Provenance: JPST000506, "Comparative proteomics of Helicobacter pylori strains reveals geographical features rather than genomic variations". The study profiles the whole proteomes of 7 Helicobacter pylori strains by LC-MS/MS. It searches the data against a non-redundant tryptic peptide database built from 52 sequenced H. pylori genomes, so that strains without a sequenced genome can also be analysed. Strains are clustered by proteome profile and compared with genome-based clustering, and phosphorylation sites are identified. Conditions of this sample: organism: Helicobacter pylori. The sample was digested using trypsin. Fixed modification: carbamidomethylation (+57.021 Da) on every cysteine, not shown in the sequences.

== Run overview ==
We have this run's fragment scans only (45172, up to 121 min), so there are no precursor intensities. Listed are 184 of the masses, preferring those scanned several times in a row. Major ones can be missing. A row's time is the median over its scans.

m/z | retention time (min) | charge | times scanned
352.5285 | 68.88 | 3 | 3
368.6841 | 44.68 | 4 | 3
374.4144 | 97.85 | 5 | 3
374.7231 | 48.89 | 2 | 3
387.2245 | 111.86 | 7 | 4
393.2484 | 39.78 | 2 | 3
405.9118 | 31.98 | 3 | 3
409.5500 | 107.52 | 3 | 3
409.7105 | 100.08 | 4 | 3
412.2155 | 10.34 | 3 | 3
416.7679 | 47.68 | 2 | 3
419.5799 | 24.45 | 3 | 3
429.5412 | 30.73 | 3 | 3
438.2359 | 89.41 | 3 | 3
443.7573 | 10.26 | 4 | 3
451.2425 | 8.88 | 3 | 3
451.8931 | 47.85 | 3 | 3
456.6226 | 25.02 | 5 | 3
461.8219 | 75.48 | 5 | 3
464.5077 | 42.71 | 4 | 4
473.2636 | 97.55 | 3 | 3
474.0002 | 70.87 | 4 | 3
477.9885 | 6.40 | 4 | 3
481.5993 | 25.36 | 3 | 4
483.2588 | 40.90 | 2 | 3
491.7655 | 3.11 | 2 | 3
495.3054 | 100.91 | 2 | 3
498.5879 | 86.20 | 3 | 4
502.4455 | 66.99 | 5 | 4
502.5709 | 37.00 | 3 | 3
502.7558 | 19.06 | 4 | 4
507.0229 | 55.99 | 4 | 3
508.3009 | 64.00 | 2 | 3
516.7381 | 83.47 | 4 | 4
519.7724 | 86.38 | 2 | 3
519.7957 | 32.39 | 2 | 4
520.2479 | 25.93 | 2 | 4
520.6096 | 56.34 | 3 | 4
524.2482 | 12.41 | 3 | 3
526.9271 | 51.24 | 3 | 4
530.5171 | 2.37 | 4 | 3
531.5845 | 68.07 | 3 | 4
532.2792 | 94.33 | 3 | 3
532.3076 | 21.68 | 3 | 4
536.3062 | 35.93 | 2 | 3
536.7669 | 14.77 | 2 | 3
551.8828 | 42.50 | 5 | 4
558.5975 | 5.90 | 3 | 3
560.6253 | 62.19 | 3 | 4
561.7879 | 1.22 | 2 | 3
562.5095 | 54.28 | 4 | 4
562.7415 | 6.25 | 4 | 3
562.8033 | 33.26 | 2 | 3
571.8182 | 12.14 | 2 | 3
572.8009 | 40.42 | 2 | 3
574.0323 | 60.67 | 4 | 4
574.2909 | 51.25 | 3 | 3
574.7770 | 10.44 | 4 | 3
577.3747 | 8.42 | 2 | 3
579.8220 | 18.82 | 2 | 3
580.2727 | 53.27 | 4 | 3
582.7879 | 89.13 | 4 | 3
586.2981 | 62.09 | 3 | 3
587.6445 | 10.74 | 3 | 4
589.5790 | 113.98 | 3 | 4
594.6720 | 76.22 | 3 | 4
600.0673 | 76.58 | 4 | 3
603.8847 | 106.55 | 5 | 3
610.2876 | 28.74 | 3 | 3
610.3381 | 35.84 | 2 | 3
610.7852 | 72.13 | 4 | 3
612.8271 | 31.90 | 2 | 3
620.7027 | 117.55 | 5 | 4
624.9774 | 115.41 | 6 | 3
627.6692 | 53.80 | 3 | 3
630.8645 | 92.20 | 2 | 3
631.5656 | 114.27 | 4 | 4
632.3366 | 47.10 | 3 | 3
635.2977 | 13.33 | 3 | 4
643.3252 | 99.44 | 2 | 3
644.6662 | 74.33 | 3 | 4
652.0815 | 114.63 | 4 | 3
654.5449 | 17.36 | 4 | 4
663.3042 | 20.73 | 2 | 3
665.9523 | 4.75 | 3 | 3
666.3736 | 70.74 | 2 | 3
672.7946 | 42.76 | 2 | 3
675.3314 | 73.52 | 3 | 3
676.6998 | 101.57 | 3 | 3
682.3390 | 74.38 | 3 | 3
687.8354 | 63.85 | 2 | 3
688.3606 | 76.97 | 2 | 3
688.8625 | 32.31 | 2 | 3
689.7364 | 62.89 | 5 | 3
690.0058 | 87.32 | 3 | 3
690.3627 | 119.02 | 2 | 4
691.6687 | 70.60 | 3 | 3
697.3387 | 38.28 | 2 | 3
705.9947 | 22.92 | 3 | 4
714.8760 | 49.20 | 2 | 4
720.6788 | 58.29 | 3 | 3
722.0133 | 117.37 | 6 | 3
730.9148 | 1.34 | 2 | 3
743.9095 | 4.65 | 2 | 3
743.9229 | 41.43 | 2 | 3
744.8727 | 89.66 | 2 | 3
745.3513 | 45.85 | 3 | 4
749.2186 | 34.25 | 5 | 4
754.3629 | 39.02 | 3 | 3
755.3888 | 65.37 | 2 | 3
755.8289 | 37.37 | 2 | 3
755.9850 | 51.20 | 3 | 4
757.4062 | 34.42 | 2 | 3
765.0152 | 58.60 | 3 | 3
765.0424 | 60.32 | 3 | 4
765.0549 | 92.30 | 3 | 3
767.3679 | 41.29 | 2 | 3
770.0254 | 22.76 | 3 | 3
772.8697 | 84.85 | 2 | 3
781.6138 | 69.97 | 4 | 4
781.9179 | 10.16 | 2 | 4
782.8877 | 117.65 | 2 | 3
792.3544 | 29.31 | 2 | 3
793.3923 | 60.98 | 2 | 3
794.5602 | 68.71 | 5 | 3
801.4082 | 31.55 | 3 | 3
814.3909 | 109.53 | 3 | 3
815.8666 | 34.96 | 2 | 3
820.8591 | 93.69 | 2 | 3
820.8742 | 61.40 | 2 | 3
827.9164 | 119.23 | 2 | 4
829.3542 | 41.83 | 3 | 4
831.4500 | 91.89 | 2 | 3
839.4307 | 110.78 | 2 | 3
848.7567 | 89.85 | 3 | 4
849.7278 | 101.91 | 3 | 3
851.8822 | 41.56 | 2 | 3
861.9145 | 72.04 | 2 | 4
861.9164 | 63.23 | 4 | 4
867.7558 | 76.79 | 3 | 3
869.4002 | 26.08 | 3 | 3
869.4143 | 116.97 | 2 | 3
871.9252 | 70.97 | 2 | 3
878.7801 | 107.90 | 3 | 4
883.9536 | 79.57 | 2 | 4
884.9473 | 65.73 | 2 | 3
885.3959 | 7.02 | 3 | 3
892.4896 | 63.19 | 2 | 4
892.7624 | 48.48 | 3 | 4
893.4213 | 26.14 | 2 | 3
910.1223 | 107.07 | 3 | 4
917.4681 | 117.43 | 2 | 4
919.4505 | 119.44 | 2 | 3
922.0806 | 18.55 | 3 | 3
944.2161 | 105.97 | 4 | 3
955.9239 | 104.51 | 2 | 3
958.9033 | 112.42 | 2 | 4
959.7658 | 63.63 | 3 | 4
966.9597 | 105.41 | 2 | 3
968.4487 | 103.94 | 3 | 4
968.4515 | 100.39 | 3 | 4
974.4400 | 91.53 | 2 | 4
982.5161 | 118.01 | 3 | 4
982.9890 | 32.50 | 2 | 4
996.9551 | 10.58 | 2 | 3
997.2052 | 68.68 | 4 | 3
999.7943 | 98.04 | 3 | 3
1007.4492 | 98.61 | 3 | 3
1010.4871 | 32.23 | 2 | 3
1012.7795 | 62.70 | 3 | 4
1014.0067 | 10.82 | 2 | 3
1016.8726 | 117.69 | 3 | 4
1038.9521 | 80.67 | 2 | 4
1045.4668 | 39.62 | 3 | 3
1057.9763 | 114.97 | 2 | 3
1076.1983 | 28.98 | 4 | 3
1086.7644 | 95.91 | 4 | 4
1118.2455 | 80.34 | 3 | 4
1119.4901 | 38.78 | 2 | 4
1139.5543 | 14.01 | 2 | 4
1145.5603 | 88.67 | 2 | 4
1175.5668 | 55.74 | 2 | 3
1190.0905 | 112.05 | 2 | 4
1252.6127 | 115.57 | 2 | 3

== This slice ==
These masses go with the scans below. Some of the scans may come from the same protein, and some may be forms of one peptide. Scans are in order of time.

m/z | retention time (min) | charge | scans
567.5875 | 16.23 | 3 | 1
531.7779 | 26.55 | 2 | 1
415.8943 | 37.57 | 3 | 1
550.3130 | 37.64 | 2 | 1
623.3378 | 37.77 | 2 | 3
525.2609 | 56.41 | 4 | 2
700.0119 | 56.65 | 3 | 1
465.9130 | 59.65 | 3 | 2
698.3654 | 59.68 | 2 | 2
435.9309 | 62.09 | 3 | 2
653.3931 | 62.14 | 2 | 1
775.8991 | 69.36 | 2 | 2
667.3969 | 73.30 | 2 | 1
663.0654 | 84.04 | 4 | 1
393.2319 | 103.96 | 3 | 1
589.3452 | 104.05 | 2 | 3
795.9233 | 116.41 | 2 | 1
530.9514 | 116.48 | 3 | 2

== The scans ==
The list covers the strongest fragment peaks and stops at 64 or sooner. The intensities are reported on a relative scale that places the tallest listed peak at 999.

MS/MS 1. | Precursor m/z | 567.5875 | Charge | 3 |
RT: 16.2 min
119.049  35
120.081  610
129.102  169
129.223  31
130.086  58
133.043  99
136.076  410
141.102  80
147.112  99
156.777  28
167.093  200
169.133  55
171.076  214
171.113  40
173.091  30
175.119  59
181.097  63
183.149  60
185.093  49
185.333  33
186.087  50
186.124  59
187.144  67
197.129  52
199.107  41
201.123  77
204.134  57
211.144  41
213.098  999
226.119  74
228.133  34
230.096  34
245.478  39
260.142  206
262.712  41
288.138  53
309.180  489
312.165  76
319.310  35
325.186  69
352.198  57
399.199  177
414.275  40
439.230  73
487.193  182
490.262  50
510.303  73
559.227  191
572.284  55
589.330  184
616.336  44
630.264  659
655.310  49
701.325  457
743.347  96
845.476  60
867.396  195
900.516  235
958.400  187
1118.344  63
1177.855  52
Fragment matches: none made
Rank 1: no confident match

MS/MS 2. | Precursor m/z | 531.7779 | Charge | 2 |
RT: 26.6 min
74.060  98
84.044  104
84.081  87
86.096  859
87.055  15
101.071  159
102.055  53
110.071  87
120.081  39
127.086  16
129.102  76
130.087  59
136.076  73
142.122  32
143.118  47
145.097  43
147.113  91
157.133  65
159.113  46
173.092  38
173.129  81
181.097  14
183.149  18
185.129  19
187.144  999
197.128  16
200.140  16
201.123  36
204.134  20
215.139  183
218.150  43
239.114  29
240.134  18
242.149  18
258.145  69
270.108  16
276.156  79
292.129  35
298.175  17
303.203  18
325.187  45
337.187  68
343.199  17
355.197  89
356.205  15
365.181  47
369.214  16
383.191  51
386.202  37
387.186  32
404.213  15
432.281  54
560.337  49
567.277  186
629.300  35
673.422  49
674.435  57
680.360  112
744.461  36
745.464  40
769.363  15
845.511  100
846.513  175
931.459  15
Fragment matches: 84.04 a1, 84.08 imm. K-NH3, 86.10 imm. L/I, 101.07 imm. Q, 102.06 imm. E, 129.10 y1-H2O, 130.09 y1-NH3, 136.08 imm. Y, 147.11 y1, 258.15 y2-H2O, 270.11 b3, 276.16 y2, 355.20 a4, 365.18 b4-H2O, 383.19 b4, 386.20 y3-H2O, 387.19 y3-NH3, 404.21 y3, 567.28 y4, 680.36 y5
Rank 1: [Gln->pyro-Glu]-QASLIYQEK - high, 99%
Protein: ATP-dependent nuclease subunit B (HGK51_01415, A0ABD7CC44)
Another precursor seems to contribute: TLTALQTLAK/2 at m/z 530.32, with 215.14 b2, 218.15 y2, 432.28 y4, 560.34 y5, 673.42 y6, 744.46 y7, 845.51 y8

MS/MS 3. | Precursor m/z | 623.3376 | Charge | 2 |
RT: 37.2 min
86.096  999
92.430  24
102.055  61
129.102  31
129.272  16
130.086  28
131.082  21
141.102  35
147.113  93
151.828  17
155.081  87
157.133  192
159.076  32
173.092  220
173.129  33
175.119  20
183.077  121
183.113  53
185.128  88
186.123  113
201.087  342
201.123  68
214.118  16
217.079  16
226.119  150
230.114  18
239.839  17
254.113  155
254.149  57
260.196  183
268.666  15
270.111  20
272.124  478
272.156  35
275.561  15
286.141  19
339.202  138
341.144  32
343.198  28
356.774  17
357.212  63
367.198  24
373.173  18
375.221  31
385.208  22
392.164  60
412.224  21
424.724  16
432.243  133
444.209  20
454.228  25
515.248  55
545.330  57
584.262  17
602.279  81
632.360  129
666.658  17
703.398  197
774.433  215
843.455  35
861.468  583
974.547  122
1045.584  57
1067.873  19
Fragment matches: 86.10 imm. L/I, 102.06 a1, 129.10 y1-H2O, 130.09 y1-NH3, 131.08 internal SA-CO, 147.11 y1, 157.13 internal AI-CO, 159.08 internal SA, 173.09 a2, 173.13 internal IS-CO, 183.08 b2-H2O, 183.11 internal IS-H2O, 185.13 internal AI, 201.09 b2, 201.12 internal IS, 230.11 internal SAA, 254.11 b3-H2O, 260.20 y2, 272.12 b3, 286.14 internal LGD, 343.20 y7-H2O(2+), 357.21 y3-H2O, 367.20 b4-H2O, 373.17 internal SLGD, 375.22 y3, 385.21 b4, 432.24 y4, 454.23 b5-H2O, 545.33 y5, 632.36 y6, 703.40 y7, 774.43 y8, 843.46 y9-H2O, 861.47 y9, 974.55 y10, 1045.58 y11
Rank 1: EAAISAASLGDIK - high, 99%
Protein: ATP-dependent nuclease subunit B (HGK51_01415, A0ABD7CC44)

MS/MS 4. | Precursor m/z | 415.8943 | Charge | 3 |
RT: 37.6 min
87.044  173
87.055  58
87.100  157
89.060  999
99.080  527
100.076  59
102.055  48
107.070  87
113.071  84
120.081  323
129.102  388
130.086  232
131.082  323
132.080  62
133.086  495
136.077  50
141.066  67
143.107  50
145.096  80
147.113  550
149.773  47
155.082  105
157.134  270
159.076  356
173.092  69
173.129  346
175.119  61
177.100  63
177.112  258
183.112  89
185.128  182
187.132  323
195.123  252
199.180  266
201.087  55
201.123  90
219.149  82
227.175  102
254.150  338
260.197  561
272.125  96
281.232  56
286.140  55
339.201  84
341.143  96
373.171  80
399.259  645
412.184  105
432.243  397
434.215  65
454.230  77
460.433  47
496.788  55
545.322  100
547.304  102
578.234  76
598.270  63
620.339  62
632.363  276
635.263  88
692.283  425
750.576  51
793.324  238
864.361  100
The same neutral mass as scan 3, in a different charge state and at about the same time. Shared peaks include scan 3's b2, b3, y1, y2, y4 and y6.
Fragment matches: 102.06 a1, 129.10 y1-H2O, 130.09 y1-NH3, 147.11 y1, 173.09 a2, 201.09 b2, 260.20 y2, 272.13 b3, 286.14 internal LGD, 373.17 internal SLGD, 432.24 y4, 454.23 b5-H2O, 632.36 y6
Rank 1: EAAISAASLGDIK - high, 99%
Protein: ATP-dependent nuclease subunit B (HGK51_01415, A0ABD7CC44)

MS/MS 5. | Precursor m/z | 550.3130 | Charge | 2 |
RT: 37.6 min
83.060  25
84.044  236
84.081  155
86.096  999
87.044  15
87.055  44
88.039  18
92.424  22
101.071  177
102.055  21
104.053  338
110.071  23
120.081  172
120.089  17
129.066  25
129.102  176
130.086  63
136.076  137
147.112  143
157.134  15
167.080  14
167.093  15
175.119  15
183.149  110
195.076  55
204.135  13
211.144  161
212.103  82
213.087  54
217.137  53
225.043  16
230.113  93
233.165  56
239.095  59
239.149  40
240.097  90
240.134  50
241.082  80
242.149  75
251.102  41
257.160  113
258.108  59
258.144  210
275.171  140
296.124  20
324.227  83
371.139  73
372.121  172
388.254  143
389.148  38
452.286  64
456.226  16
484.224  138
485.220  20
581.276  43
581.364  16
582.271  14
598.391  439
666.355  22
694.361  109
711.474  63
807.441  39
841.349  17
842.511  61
Fragment matches: 84.04 imm. E-H2O, 84.08 imm. K-NH3, 86.10 imm. L/I, 101.07 a1, 102.06 imm. E, 104.05 imm. M, 129.10 y1-H2O, 130.09 y1-NH3, 147.11 y1, 183.15 internal LP-CO, 211.14 internal LP, 230.11 a2, 240.10 b2-H2O, 241.08 b2-NH3, 242.15 internal IQ, 257.16 y2-H2O, 258.11 b2, 258.14 y2-NH3, 275.17 y2, 324.23 internal LPI, 371.14 b3-H2O, 372.12 b3-NH3, 388.25 y3, 389.15 b3, 452.29 internal PIIQ, 484.22 b4-H2O, 581.28 b5-H2O, 581.36 y5-NH3, 598.39 y5, 694.36 b6-H2O, 711.47 y6, 807.44 b7-H2O, 842.51 y7
Rank 1: QEMLPIIQK - high, 99%
Protein: ATP-dependent nuclease subunit B (HGK51_01415, A0ABD7CC44)

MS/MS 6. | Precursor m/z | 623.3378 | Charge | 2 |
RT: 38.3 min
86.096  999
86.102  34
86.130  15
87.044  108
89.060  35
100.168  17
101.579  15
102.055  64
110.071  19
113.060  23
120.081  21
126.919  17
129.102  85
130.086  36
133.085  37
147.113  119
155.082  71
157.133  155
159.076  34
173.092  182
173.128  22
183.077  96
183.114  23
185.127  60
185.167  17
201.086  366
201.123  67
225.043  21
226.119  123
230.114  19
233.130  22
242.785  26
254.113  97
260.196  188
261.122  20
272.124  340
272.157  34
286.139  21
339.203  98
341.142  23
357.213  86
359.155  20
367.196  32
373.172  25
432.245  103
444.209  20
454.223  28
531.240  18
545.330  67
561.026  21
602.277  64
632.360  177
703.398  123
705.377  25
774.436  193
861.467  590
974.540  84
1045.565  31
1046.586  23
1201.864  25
The same neutral mass as scan 4, at another charge. The peaks in common include that scan's b2, b3, y1, y2, y4 and y6.
Fragment matches: 86.10 imm. L/I, 102.06 a1, 129.10 y1-H2O, 130.09 y1-NH3, 147.11 y1, 157.13 internal AI-CO, 159.08 internal SA, 173.09 a2, 173.13 internal IS-CO, 183.08 b2-H2O, 183.11 internal IS-H2O, 185.13 internal AI, 201.09 b2, 201.12 internal IS, 230.11 internal SAA, 254.11 b3-H2O, 260.20 y2, 272.12 b3, 286.14 internal LGD, 357.21 y3-H2O, 367.20 b4-H2O, 373.17 internal SLGD, 432.25 y4, 545.33 y5, 632.36 y6, 703.40 y7, 774.44 y8, 861.47 y9
Rank 1: EAAISAASLGDIK - high, 99%
Protein: ATP-dependent nuclease subunit B (HGK51_01415, A0ABD7CC44)

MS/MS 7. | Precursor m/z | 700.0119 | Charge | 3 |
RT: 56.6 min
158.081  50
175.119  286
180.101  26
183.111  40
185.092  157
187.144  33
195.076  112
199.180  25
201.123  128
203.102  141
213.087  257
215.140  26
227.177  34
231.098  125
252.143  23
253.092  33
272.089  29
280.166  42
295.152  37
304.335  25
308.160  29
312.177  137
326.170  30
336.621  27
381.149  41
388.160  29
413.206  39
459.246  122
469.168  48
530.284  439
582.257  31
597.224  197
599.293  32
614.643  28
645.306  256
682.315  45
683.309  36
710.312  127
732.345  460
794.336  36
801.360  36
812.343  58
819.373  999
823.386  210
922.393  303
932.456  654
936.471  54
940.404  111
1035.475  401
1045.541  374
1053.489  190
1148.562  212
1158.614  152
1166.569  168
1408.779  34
Fragment matches: 175.12 y1, 183.11 internal LS-H2O, 187.14 internal TL-CO, 199.18 internal IL-CO, 201.12 internal LS, 203.10 a2, 213.09 b2-H2O, 215.14 internal TL, 227.18 internal IL, 231.10 b2, 253.09 internal DH, 295.15 y2-NH3, 312.18 y2, 326.17 b3-H2O, 381.15 internal DHQ, 413.21 b4-H2O, 459.25 y3, 469.17 internal SEDH, 530.28 y4, 645.31 y5, 732.35 y6, 794.34 b7-H2O, 801.36 y7-H2O, 812.34 b7, 819.37 y7, 922.39 b8-H2O, 932.46 y8, 940.40 b8, 1035.48 b9-H2O, 1045.54 y9, 1053.49 b9, 1148.56 b10-H2O, 1158.61 y10, 1166.57 b10
Rank 1: ETLSEDHQILLSSDAFHR - high, 99%
Protein: ATP-dependent nuclease subunit B (HGK51_01415, A0ABD7CC44)

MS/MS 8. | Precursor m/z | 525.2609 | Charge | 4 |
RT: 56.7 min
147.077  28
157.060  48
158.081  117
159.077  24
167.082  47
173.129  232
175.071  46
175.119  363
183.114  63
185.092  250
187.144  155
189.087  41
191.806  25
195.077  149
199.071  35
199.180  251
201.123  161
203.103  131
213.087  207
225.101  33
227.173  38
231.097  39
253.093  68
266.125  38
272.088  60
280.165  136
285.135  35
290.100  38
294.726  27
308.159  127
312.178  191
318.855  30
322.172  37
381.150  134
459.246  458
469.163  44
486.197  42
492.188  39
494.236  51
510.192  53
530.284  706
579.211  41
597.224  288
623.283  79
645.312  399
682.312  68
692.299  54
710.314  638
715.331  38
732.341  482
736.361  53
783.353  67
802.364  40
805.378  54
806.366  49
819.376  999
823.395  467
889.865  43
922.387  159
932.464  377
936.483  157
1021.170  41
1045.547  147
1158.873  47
The same neutral mass as scan 7, at another charge and at about the same time. The peaks in common include that scan's y2, y3, y4, y5, y6, y7, y8 and y9.
Fragment matches: 147.08 internal SS-CO, 157.06 internal SS-H2O, 173.13 internal LS-CO, 175.07 internal SS, 175.12 y1, 183.11 internal LS-H2O, 201.12 internal LS, 203.10 a2, 213.09 b2-H2O, 231.10 b2, 253.09 internal DH, 266.13 internal HQ, 272.09 internal SSD-H2O, 285.14 internal FH, 290.10 internal SSD, 312.18 y2, 381.15 internal DHQ, 459.25 y3, 494.24 internal DHQI, 510.19 internal EDHQ, 530.28 y4, 645.31 y5, 732.34 y6, 819.38 y7, 922.39 b8-H2O, 932.46 y8, 1045.55 y9
Rank 1: ETLSEDHQILLSSDAFHR - high, 99%
Protein: ATP-dependent nuclease subunit B (HGK51_01415, A0ABD7CC44)

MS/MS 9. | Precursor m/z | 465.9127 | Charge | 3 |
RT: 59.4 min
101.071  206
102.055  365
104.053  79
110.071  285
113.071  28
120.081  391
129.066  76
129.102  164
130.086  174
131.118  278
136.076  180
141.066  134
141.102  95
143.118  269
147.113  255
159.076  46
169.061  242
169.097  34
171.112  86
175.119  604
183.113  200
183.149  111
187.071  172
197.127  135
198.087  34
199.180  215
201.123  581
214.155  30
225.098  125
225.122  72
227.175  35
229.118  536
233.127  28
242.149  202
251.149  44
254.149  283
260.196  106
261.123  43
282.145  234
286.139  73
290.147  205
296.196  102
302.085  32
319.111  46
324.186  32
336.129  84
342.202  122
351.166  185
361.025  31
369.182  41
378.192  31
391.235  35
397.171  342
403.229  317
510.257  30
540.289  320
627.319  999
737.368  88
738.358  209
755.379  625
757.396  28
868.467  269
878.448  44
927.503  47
Fragment matches: 101.07 imm. Q, 102.06 a1, 110.07 imm. H, 143.12 internal GL-CO, 159.08 a2, 169.06 b2-H2O, 171.11 internal GL, 175.12 y1, 187.07 b2, 199.18 internal LL-CO, 201.12 internal LD-CO, 214.16 internal LQ-CO, 225.10 internal SH, 227.18 internal LL, 229.12 internal LD, 242.15 internal LQ, 251.15 internal HI, 282.15 b3-H2O, 286.14 internal GLD, 290.15 y2, 342.20 internal LDL, 378.19 y6(2+), 397.17 b4-H2O, 403.23 y3, 510.26 b5-H2O, 540.29 y4, 627.32 y5, 737.37 y6-H2O, 738.36 y6-NH3, 755.38 y6, 868.47 y7
Rank 1: EGLDLLQSHIDR - high, 99%
Protein: ATP-dependent nuclease subunit B (HGK51_01415, A0ABD7CC44)

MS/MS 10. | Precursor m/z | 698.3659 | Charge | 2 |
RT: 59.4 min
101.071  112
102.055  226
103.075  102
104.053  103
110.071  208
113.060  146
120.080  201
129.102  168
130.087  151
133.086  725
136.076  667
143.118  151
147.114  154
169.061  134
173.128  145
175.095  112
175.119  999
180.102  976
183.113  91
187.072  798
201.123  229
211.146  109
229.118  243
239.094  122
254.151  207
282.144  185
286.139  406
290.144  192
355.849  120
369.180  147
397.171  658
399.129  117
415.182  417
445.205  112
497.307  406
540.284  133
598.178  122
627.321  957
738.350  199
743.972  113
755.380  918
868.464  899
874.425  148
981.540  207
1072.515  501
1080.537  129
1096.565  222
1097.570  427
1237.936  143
The same neutral mass as scan 9, in a different charge state and at about the same time. Shared peaks include that scan's b2, y1, y2, y4, y5, y6 and y7.
Fragment matches: 101.07 imm. Q, 102.06 a1, 110.07 imm. H, 169.06 b2-H2O, 175.12 y1, 187.07 b2, 201.12 internal LD-CO, 229.12 internal LD, 282.14 b3-H2O, 286.14 internal GLD, 290.14 y2, 397.17 b4-H2O, 415.18 b4, 540.28 y4, 627.32 y5, 738.35 y6-NH3, 755.38 y6, 868.46 y7, 981.54 y8, 1096.57 y9
Rank 1: EGLDLLQSHIDR - high, 99%
Protein: ATP-dependent nuclease subunit B (HGK51_01415, A0ABD7CC44)

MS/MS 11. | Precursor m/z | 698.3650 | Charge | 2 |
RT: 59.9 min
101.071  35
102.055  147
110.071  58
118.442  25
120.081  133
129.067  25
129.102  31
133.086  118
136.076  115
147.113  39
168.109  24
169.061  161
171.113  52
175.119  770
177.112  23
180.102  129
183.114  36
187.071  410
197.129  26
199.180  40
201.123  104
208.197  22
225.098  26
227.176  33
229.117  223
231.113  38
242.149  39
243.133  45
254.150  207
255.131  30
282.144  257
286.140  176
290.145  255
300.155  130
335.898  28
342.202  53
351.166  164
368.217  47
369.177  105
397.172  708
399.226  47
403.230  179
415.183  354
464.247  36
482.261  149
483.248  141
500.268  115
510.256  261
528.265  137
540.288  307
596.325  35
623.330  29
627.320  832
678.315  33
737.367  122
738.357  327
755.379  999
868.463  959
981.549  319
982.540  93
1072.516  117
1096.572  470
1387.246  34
The same neutral mass as scan 9, at another charge. Shared peaks include that scan's b2, y1, y2, y3, y4, y5, y6 and y7.
Fragment matches: 101.07 imm. Q, 102.06 a1, 110.07 imm. H, 169.06 b2-H2O, 171.11 internal GL, 175.12 y1, 187.07 b2, 199.18 internal LL-CO, 201.12 internal LD-CO, 225.10 internal SH, 227.18 internal LL, 229.12 internal LD, 242.15 internal LQ, 282.14 b3-H2O, 286.14 internal GLD, 290.15 y2, 300.16 b3, 342.20 internal LDL, 397.17 b4-H2O, 399.23 internal GLDL, 403.23 y3, 415.18 b4, 500.27 a5, 510.26 b5-H2O, 528.27 b5, 540.29 y4, 596.33 y10-H2O(2+), 627.32 y5, 737.37 y6-H2O, 738.36 y6-NH3, 755.38 y6, 868.46 y7, 981.55 y8, 1096.57 y9
Rank 1: EGLDLLQSHIDR - high, 99%
Protein: ATP-dependent nuclease subunit B (HGK51_01415, A0ABD7CC44)

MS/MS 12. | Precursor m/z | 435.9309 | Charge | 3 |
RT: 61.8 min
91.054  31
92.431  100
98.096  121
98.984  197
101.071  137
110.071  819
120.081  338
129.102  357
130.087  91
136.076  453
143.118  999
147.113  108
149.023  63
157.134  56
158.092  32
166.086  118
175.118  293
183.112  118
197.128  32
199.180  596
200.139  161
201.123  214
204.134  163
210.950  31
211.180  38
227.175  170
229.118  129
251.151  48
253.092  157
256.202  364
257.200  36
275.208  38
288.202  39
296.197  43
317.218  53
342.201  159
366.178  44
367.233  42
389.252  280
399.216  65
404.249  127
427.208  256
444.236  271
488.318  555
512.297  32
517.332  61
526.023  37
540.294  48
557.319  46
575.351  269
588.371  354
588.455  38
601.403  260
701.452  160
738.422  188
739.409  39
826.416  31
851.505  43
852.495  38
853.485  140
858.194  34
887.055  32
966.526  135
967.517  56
Fragment matches: 101.07 imm. Q, 129.10 y1-H2O, 130.09 y1-NH3, 136.08 imm. Y, 147.11 y1, 199.18 a2, 227.18 b2, 257.20 y2-H2O, 275.21 y2, 575.35 y5, 738.42 y6, 851.51 y7, 966.53 y8
Rank 1: LLLDLYTAQKK - high, 99%
Protein: ATP-dependent nuclease subunit B (HGK51_01415, A0ABD7CC44)

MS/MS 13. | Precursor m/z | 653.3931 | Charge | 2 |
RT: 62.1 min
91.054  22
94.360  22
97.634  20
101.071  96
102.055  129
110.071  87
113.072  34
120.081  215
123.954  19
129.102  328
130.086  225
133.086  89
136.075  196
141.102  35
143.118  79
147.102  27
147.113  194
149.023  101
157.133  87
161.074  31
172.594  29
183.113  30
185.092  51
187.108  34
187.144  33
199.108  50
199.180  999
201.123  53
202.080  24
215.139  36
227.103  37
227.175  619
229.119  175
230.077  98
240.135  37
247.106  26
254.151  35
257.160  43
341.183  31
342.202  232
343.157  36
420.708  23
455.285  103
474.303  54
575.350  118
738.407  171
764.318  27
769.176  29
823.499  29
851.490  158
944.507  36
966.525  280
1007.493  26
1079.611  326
The same neutral mass as scan 12, in a different charge state and at about the same time. The peaks in common include that scan's b2, y1, y5, y6, y7 and y8.
Fragment matches: 101.07 imm. Q, 129.10 y1-H2O, 130.09 y1-NH3, 136.08 imm. Y, 147.11 y1, 199.18 a2, 201.12 internal LD-CO, 227.18 b2, 229.12 internal LD, 257.16 internal QK, 342.20 internal LLD, 455.29 b4, 474.30 y4, 575.35 y5, 738.41 y6, 851.49 y7, 966.53 y8, 1079.61 y9
Rank 1: LLLDLYTAQKK - high, 99%
Protein: ATP-dependent nuclease subunit B (HGK51_01415, A0ABD7CC44)

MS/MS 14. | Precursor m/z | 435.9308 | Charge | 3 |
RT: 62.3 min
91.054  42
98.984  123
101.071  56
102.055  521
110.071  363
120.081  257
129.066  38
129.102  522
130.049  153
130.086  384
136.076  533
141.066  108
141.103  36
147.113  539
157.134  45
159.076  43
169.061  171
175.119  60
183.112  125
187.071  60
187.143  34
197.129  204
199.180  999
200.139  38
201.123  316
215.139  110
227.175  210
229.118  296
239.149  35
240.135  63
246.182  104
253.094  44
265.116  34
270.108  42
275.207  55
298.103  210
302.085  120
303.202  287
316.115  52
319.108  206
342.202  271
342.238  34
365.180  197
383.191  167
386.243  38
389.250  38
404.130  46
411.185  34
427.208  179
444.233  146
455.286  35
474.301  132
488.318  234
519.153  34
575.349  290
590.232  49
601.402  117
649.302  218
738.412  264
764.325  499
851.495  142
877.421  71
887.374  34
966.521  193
Same precursor as scan 12. Shared peaks include that scan's b2, y1, y2, y5, y6, y7 and y8.
Fragment matches: 101.07 imm. Q, 129.10 y1-H2O, 130.09 y1-NH3, 136.08 imm. Y, 147.11 y1, 199.18 a2, 227.18 b2, 275.21 y2, 342.20 internal LLD, 386.24 y3-NH3, 455.29 b4, 474.30 y4, 575.35 y5, 738.41 y6, 851.50 y7, 966.52 y8
Rank 1: LLLDLYTAQKK - high, 99%
Protein: ATP-dependent nuclease subunit B (HGK51_01415, A0ABD7CC44)

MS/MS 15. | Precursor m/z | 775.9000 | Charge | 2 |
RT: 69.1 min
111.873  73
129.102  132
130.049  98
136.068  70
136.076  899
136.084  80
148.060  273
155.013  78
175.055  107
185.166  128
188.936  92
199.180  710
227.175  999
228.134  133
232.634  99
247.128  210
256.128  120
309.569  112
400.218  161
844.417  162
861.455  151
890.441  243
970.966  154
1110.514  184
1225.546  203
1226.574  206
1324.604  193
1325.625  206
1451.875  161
Fragment matches: 129.10 y1-H2O, 136.08 imm. Y, 199.18 a2, 227.18 b2, 890.44 y8, 1110.51 y10, 1225.55 y11, 1324.60 y12
Rank 1: ILVDGYAQMGQIDK - fairly high, 90%
Protein: ATP-dependent nuclease subunit B (HGK51_01415, A0ABD7CC44)

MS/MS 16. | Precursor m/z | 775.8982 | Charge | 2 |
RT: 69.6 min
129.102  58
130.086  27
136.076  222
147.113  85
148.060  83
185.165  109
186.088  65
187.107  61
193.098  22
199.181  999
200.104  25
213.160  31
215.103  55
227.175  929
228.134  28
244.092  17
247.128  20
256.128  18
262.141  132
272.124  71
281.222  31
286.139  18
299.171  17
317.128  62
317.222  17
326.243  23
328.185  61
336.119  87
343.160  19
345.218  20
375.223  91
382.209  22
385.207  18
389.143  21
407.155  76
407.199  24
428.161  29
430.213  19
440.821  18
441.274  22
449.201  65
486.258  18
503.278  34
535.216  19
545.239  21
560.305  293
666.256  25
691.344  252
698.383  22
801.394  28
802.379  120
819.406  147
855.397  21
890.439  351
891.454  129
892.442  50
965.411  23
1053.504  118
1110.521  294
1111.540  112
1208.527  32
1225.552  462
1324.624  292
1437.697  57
Same precursor as scan 15. Shared peaks include that scan's b2, y8, y10, y11 and y12.
Fragment matches: 129.10 y1-H2O, 130.09 y1-NH3, 136.08 imm. Y, 147.11 y1, 185.17 internal LV-CO, 186.09 internal GQ, 187.11 internal VD-CO, 199.18 a2, 200.10 internal AQ, 213.16 internal LV, 215.10 internal VD, 227.18 b2, 262.14 y2, 272.12 internal VDG, 299.17 internal GQI, 317.13 internal QMG, 326.24 b3, 328.19 internal LVD, 336.12 internal DGY, 375.22 y3, 385.21 internal LVDG, 407.16 internal DGYA, 430.21 internal MGQI, 441.27 b4, 486.26 y4-NH3, 503.28 y4, 560.31 y5, 691.34 y6, 801.39 y7-H2O, 802.38 y7-NH3, 819.41 y7, 890.44 y8, 1053.50 y9, 1110.52 y10, 1208.53 y11-NH3, 1225.55 y11, 1324.62 y12, 1437.70 y13
Rank 1: ILVDGYAQMGQIDK - high, 99%
Protein: ATP-dependent nuclease subunit B (HGK51_01415, A0ABD7CC44)

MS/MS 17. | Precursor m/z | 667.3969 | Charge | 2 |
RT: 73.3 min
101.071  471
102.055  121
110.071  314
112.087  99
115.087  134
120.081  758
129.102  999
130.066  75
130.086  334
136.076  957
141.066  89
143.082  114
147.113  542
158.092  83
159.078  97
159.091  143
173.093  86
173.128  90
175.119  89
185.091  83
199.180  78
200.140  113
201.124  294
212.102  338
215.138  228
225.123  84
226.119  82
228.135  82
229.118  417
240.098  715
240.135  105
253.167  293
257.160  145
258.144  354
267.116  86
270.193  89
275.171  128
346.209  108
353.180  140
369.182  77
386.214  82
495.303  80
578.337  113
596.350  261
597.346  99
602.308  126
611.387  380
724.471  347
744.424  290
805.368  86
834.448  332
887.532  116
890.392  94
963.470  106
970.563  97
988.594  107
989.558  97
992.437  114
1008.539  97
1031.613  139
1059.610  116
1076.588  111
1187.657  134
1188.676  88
Fragment matches: 101.07 imm. Q, 112.09 imm. R-NH3, 129.10 y1-H2O, 130.09 y1-NH3, 136.08 imm. Y, 147.11 y1, 253.17 b2-NH3, 257.16 y2-H2O, 258.14 y2-NH3, 270.19 b2, 275.17 y2, 346.21 y3, 611.39 b5, 724.47 b6, 887.53 b7, 970.56 b8-H2O, 988.59 b8, 1059.61 b9
Rank 1: RLLLDLYTAQK - high, 99%
Protein: ATP-dependent nuclease subunit B (HGK51_01415, A0ABD7CC44)

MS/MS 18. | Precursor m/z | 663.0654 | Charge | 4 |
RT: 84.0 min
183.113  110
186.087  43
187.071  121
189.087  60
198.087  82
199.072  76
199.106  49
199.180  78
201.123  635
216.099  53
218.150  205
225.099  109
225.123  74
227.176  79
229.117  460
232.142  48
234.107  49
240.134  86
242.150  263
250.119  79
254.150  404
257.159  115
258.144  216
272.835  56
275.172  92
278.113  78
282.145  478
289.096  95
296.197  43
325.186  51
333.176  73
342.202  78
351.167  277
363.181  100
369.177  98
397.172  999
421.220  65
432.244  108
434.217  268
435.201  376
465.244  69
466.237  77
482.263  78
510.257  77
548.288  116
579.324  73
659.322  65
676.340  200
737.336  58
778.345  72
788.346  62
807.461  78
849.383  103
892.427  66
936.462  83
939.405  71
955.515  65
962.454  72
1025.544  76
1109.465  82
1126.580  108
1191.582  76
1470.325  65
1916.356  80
Fragment matches: 187.07 b2, 257.16 y2-H2O, 258.14 y2-NH3, 275.17 y2, 282.15 b3-H2O, 342.20 internal LDL, 397.17 b4-H2O, 435.20 y3, 510.26 b5-H2O, 548.29 y4, 659.32 y5-NH3, 676.34 y5, 788.35 y6-NH3, 892.43 y7, 1109.47 y9
Rank 1: EGLDLLQSHIDRYGCSEQLCQK - fairly high, 90%
Protein: ATP-dependent nuclease subunit B (HGK51_01415, A0ABD7CC44)

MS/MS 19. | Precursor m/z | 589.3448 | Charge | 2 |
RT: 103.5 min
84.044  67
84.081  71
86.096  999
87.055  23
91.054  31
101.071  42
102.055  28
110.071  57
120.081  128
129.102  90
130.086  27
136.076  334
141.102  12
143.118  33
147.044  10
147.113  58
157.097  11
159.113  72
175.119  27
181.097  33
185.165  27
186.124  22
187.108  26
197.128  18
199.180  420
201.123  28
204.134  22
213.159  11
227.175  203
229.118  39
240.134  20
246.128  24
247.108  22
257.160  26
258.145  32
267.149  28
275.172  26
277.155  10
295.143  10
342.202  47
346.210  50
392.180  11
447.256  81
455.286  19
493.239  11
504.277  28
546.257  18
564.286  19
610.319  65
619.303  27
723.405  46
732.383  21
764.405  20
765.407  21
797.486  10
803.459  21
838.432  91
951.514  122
Relative to scan 14, the neutral mass is about 128.10 Da lighter. The peaks in common include scan 14's b2, b4 and y1. Moved by the same mass: scan 14's y4 to 346.21 (y3 here), y5 to 447.26 (y4 here), y6 to 610.32 (y5 here), y7 to 723.41 (y6 here), y8 to 838.43 (y7 here).
Fragment matches: 84.04 imm. Q-NH3, 84.08 imm. K-NH3, 86.10 imm. L/I, 101.07 imm. Q, 129.10 y1-H2O, 130.09 y1-NH3, 136.08 imm. Y, 147.11 y1, 199.18 a2, 201.12 internal LD-CO, 227.18 b2, 229.12 internal LD, 257.16 y2-H2O, 258.15 y2-NH3, 275.17 y2, 277.16 internal LY, 342.20 internal LLD, 346.21 y3, 392.18 internal DLY, 447.26 y4, 455.29 b4, 610.32 y5, 723.41 y6, 838.43 y7, 951.51 y8
Rank 1: LLLDLYTAQK - high, 99%
Protein: ATP-dependent nuclease subunit B (HGK51_01415, A0ABD7CC44)

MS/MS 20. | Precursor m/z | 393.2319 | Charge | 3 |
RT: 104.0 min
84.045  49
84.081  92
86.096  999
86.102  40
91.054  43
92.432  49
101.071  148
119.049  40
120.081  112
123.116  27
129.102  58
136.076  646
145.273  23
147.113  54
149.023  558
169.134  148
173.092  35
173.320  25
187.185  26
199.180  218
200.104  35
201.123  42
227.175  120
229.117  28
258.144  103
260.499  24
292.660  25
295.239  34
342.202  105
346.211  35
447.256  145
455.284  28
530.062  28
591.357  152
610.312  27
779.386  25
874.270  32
The same neutral mass as scan 19, at another charge and at about the same time. The peaks in common include scan 19's b2, b4, y1, y3, y4 and y5.
Fragment matches: 84.05 imm. Q-NH3, 84.08 imm. K-NH3, 86.10 imm. L/I, 101.07 imm. Q, 129.10 y1-H2O, 136.08 imm. Y, 147.11 y1, 173.09 internal TA, 199.18 a2, 200.10 internal AQ, 201.12 internal LD-CO, 227.18 b2, 229.12 internal LD, 258.14 y2-NH3, 342.20 internal LLD, 346.21 y3, 447.26 y4, 455.28 b4, 610.31 y5
Rank 1: LLLDLYTAQK - high, 99%
Protein: ATP-dependent nuclease subunit B (HGK51_01415, A0ABD7CC44)

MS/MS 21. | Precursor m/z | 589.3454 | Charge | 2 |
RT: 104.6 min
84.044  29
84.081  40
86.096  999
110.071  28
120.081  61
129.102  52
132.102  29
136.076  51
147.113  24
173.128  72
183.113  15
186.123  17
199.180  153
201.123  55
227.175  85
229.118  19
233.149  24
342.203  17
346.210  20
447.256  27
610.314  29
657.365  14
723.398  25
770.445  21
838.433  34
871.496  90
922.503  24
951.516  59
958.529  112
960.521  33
The same precursor as scan 19. Recurring here: that scan's b2, y1, y3, y4, y5, y6, y7 and y8.
Fragment matches: 84.04 imm. Q-NH3, 84.08 imm. K-NH3, 86.10 imm. L/I, 129.10 y1-H2O, 136.08 imm. Y, 147.11 y1, 199.18 a2, 201.12 internal LD-CO, 227.18 b2, 229.12 internal LD, 342.20 internal LLD, 346.21 y3, 447.26 y4, 610.31 y5, 723.40 y6, 838.43 y7, 951.52 y8
Rank 1: LLLDLYTAQK - high, 99%
Protein: ATP-dependent nuclease subunit B (HGK51_01415, A0ABD7CC44)

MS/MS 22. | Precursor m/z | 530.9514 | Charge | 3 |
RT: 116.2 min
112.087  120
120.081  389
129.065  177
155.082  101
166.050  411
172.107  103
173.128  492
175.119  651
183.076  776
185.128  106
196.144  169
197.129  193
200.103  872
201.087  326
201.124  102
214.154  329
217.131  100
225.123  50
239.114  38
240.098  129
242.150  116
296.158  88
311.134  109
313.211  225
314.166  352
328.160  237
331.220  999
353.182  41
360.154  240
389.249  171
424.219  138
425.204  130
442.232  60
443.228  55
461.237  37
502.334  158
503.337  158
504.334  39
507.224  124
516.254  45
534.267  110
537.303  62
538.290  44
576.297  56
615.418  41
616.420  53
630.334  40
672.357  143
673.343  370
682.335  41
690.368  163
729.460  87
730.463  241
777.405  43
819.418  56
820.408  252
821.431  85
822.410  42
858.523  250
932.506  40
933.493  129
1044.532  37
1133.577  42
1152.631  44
Fragment matches: 112.09 imm. R-NH3, 120.08 imm. F, 172.11 a2, 175.12 y1, 183.08 b2-NH3, 185.13 internal IA, 200.10 b2, 201.09 internal AE, 214.15 internal QI-CO, 242.15 internal QI, 311.13 b3-NH3, 313.21 y2-H2O, 328.16 b3, 331.22 y2, 360.15 internal PFD, 424.22 b4-NH3, 442.23 internal QIAE, 461.24 internal AELF, 507.22 internal FPFD, 516.25 internal PFDR, 672.36 y5-H2O, 673.34 y5-NH3, 690.37 y5, 819.42 y6-H2O, 820.41 y6-NH3, 932.51 y7-H2O, 933.49 y7-NH3, 1133.58 y9-NH3
Rank 1: AQQIAELFPFDRR - fairly high, 90%
Protein: ATP-dependent nuclease subunit B (HGK51_01415, A0ABD7CC44)

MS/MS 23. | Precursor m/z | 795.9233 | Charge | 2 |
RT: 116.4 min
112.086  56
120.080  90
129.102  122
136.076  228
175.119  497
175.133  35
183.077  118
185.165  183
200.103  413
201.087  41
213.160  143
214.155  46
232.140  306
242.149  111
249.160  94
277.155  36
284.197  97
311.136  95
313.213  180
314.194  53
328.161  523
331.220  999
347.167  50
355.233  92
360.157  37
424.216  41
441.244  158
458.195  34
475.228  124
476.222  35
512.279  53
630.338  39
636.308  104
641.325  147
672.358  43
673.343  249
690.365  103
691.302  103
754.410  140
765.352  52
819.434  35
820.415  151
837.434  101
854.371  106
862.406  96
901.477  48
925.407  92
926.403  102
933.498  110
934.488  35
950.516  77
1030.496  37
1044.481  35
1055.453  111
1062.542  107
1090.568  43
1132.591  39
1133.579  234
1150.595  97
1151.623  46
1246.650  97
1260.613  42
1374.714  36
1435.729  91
The same neutral mass as scan 22, in a different charge state and at about the same time. Shared peaks include that scan's b2, b3, y1, y2 and y5.
Fragment matches: 112.09 imm. R-NH3, 120.08 imm. F, 175.12 y1, 183.08 b2-NH3, 200.10 b2, 201.09 internal AE, 214.16 internal QI-CO, 242.15 internal QI, 311.14 b3-NH3, 314.19 y2-NH3, 328.16 b3, 331.22 y2, 360.16 internal PFD, 424.22 b4-NH3, 441.24 b4, 512.28 b5, 641.33 b6, 672.36 y5-H2O, 673.34 y5-NH3, 690.37 y5, 754.41 b7, 819.43 y6-H2O, 820.42 y6-NH3, 837.43 y6, 901.48 b8, 933.50 y7-NH3, 950.52 y7, 1062.54 y8-NH3, 1132.59 y9-H2O, 1133.58 y9-NH3, 1150.60 y9, 1246.65 y10-NH3, 1260.61 b11, 1374.71 y11-NH3
Rank 1: AQQIAELFPFDRR - high, 99%
Protein: ATP-dependent nuclease subunit B (HGK51_01415, A0ABD7CC44)

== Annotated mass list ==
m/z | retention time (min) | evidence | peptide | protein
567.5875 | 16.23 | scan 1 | unassigned | -
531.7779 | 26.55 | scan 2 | [Gln->pyro-Glu]-QASLIYQEK | ATP-dependent nuclease subunit B (A0ABD7CC44)
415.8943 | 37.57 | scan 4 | EAAISAASLGDIK | ATP-dependent nuclease subunit B (A0ABD7CC44)
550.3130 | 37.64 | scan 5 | QEMLPIIQK | ATP-dependent nuclease subunit B (A0ABD7CC44)
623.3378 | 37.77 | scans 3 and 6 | EAAISAASLGDIK | ATP-dependent nuclease subunit B (A0ABD7CC44)
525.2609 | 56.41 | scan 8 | ETLSEDHQILLSSDAFHR | ATP-dependent nuclease subunit B (A0ABD7CC44)
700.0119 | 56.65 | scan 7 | ETLSEDHQILLSSDAFHR | ATP-dependent nuclease subunit B (A0ABD7CC44)
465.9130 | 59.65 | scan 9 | EGLDLLQSHIDR | ATP-dependent nuclease subunit B (A0ABD7CC44)
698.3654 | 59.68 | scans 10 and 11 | EGLDLLQSHIDR | ATP-dependent nuclease subunit B (A0ABD7CC44)
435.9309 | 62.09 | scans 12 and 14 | LLLDLYTAQKK | ATP-dependent nuclease subunit B (A0ABD7CC44)
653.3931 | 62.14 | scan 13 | LLLDLYTAQKK | ATP-dependent nuclease subunit B (A0ABD7CC44)
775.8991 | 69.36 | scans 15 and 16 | ILVDGYAQMGQIDK | ATP-dependent nuclease subunit B (A0ABD7CC44)
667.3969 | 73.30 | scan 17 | RLLLDLYTAQK | ATP-dependent nuclease subunit B (A0ABD7CC44)
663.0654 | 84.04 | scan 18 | EGLDLLQSHIDRYGCSEQLCQK | ATP-dependent nuclease subunit B (A0ABD7CC44)
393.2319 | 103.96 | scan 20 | LLLDLYTAQK | ATP-dependent nuclease subunit B (A0ABD7CC44)
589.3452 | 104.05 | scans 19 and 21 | LLLDLYTAQK | ATP-dependent nuclease subunit B (A0ABD7CC44)
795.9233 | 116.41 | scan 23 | AQQIAELFPFDRR | ATP-dependent nuclease subunit B (A0ABD7CC44)
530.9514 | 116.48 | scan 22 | AQQIAELFPFDRR | ATP-dependent nuclease subunit B (A0ABD7CC44)

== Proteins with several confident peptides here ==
- Scans 2, 3, 4, 5, 6, 7, 8, 9, 10, 11, 12, 13, 14, 15, 16, 17, 18, 19, 20, 21, 22 and 23: 11 peptides of ATP-dependent nuclease subunit B (HGK51_01415, A0ABD7CC44). These scans cover residues 24-41, 66-78, 102-115, 181-202, 249-272, 279-287 and 314-322 of its 430 residues.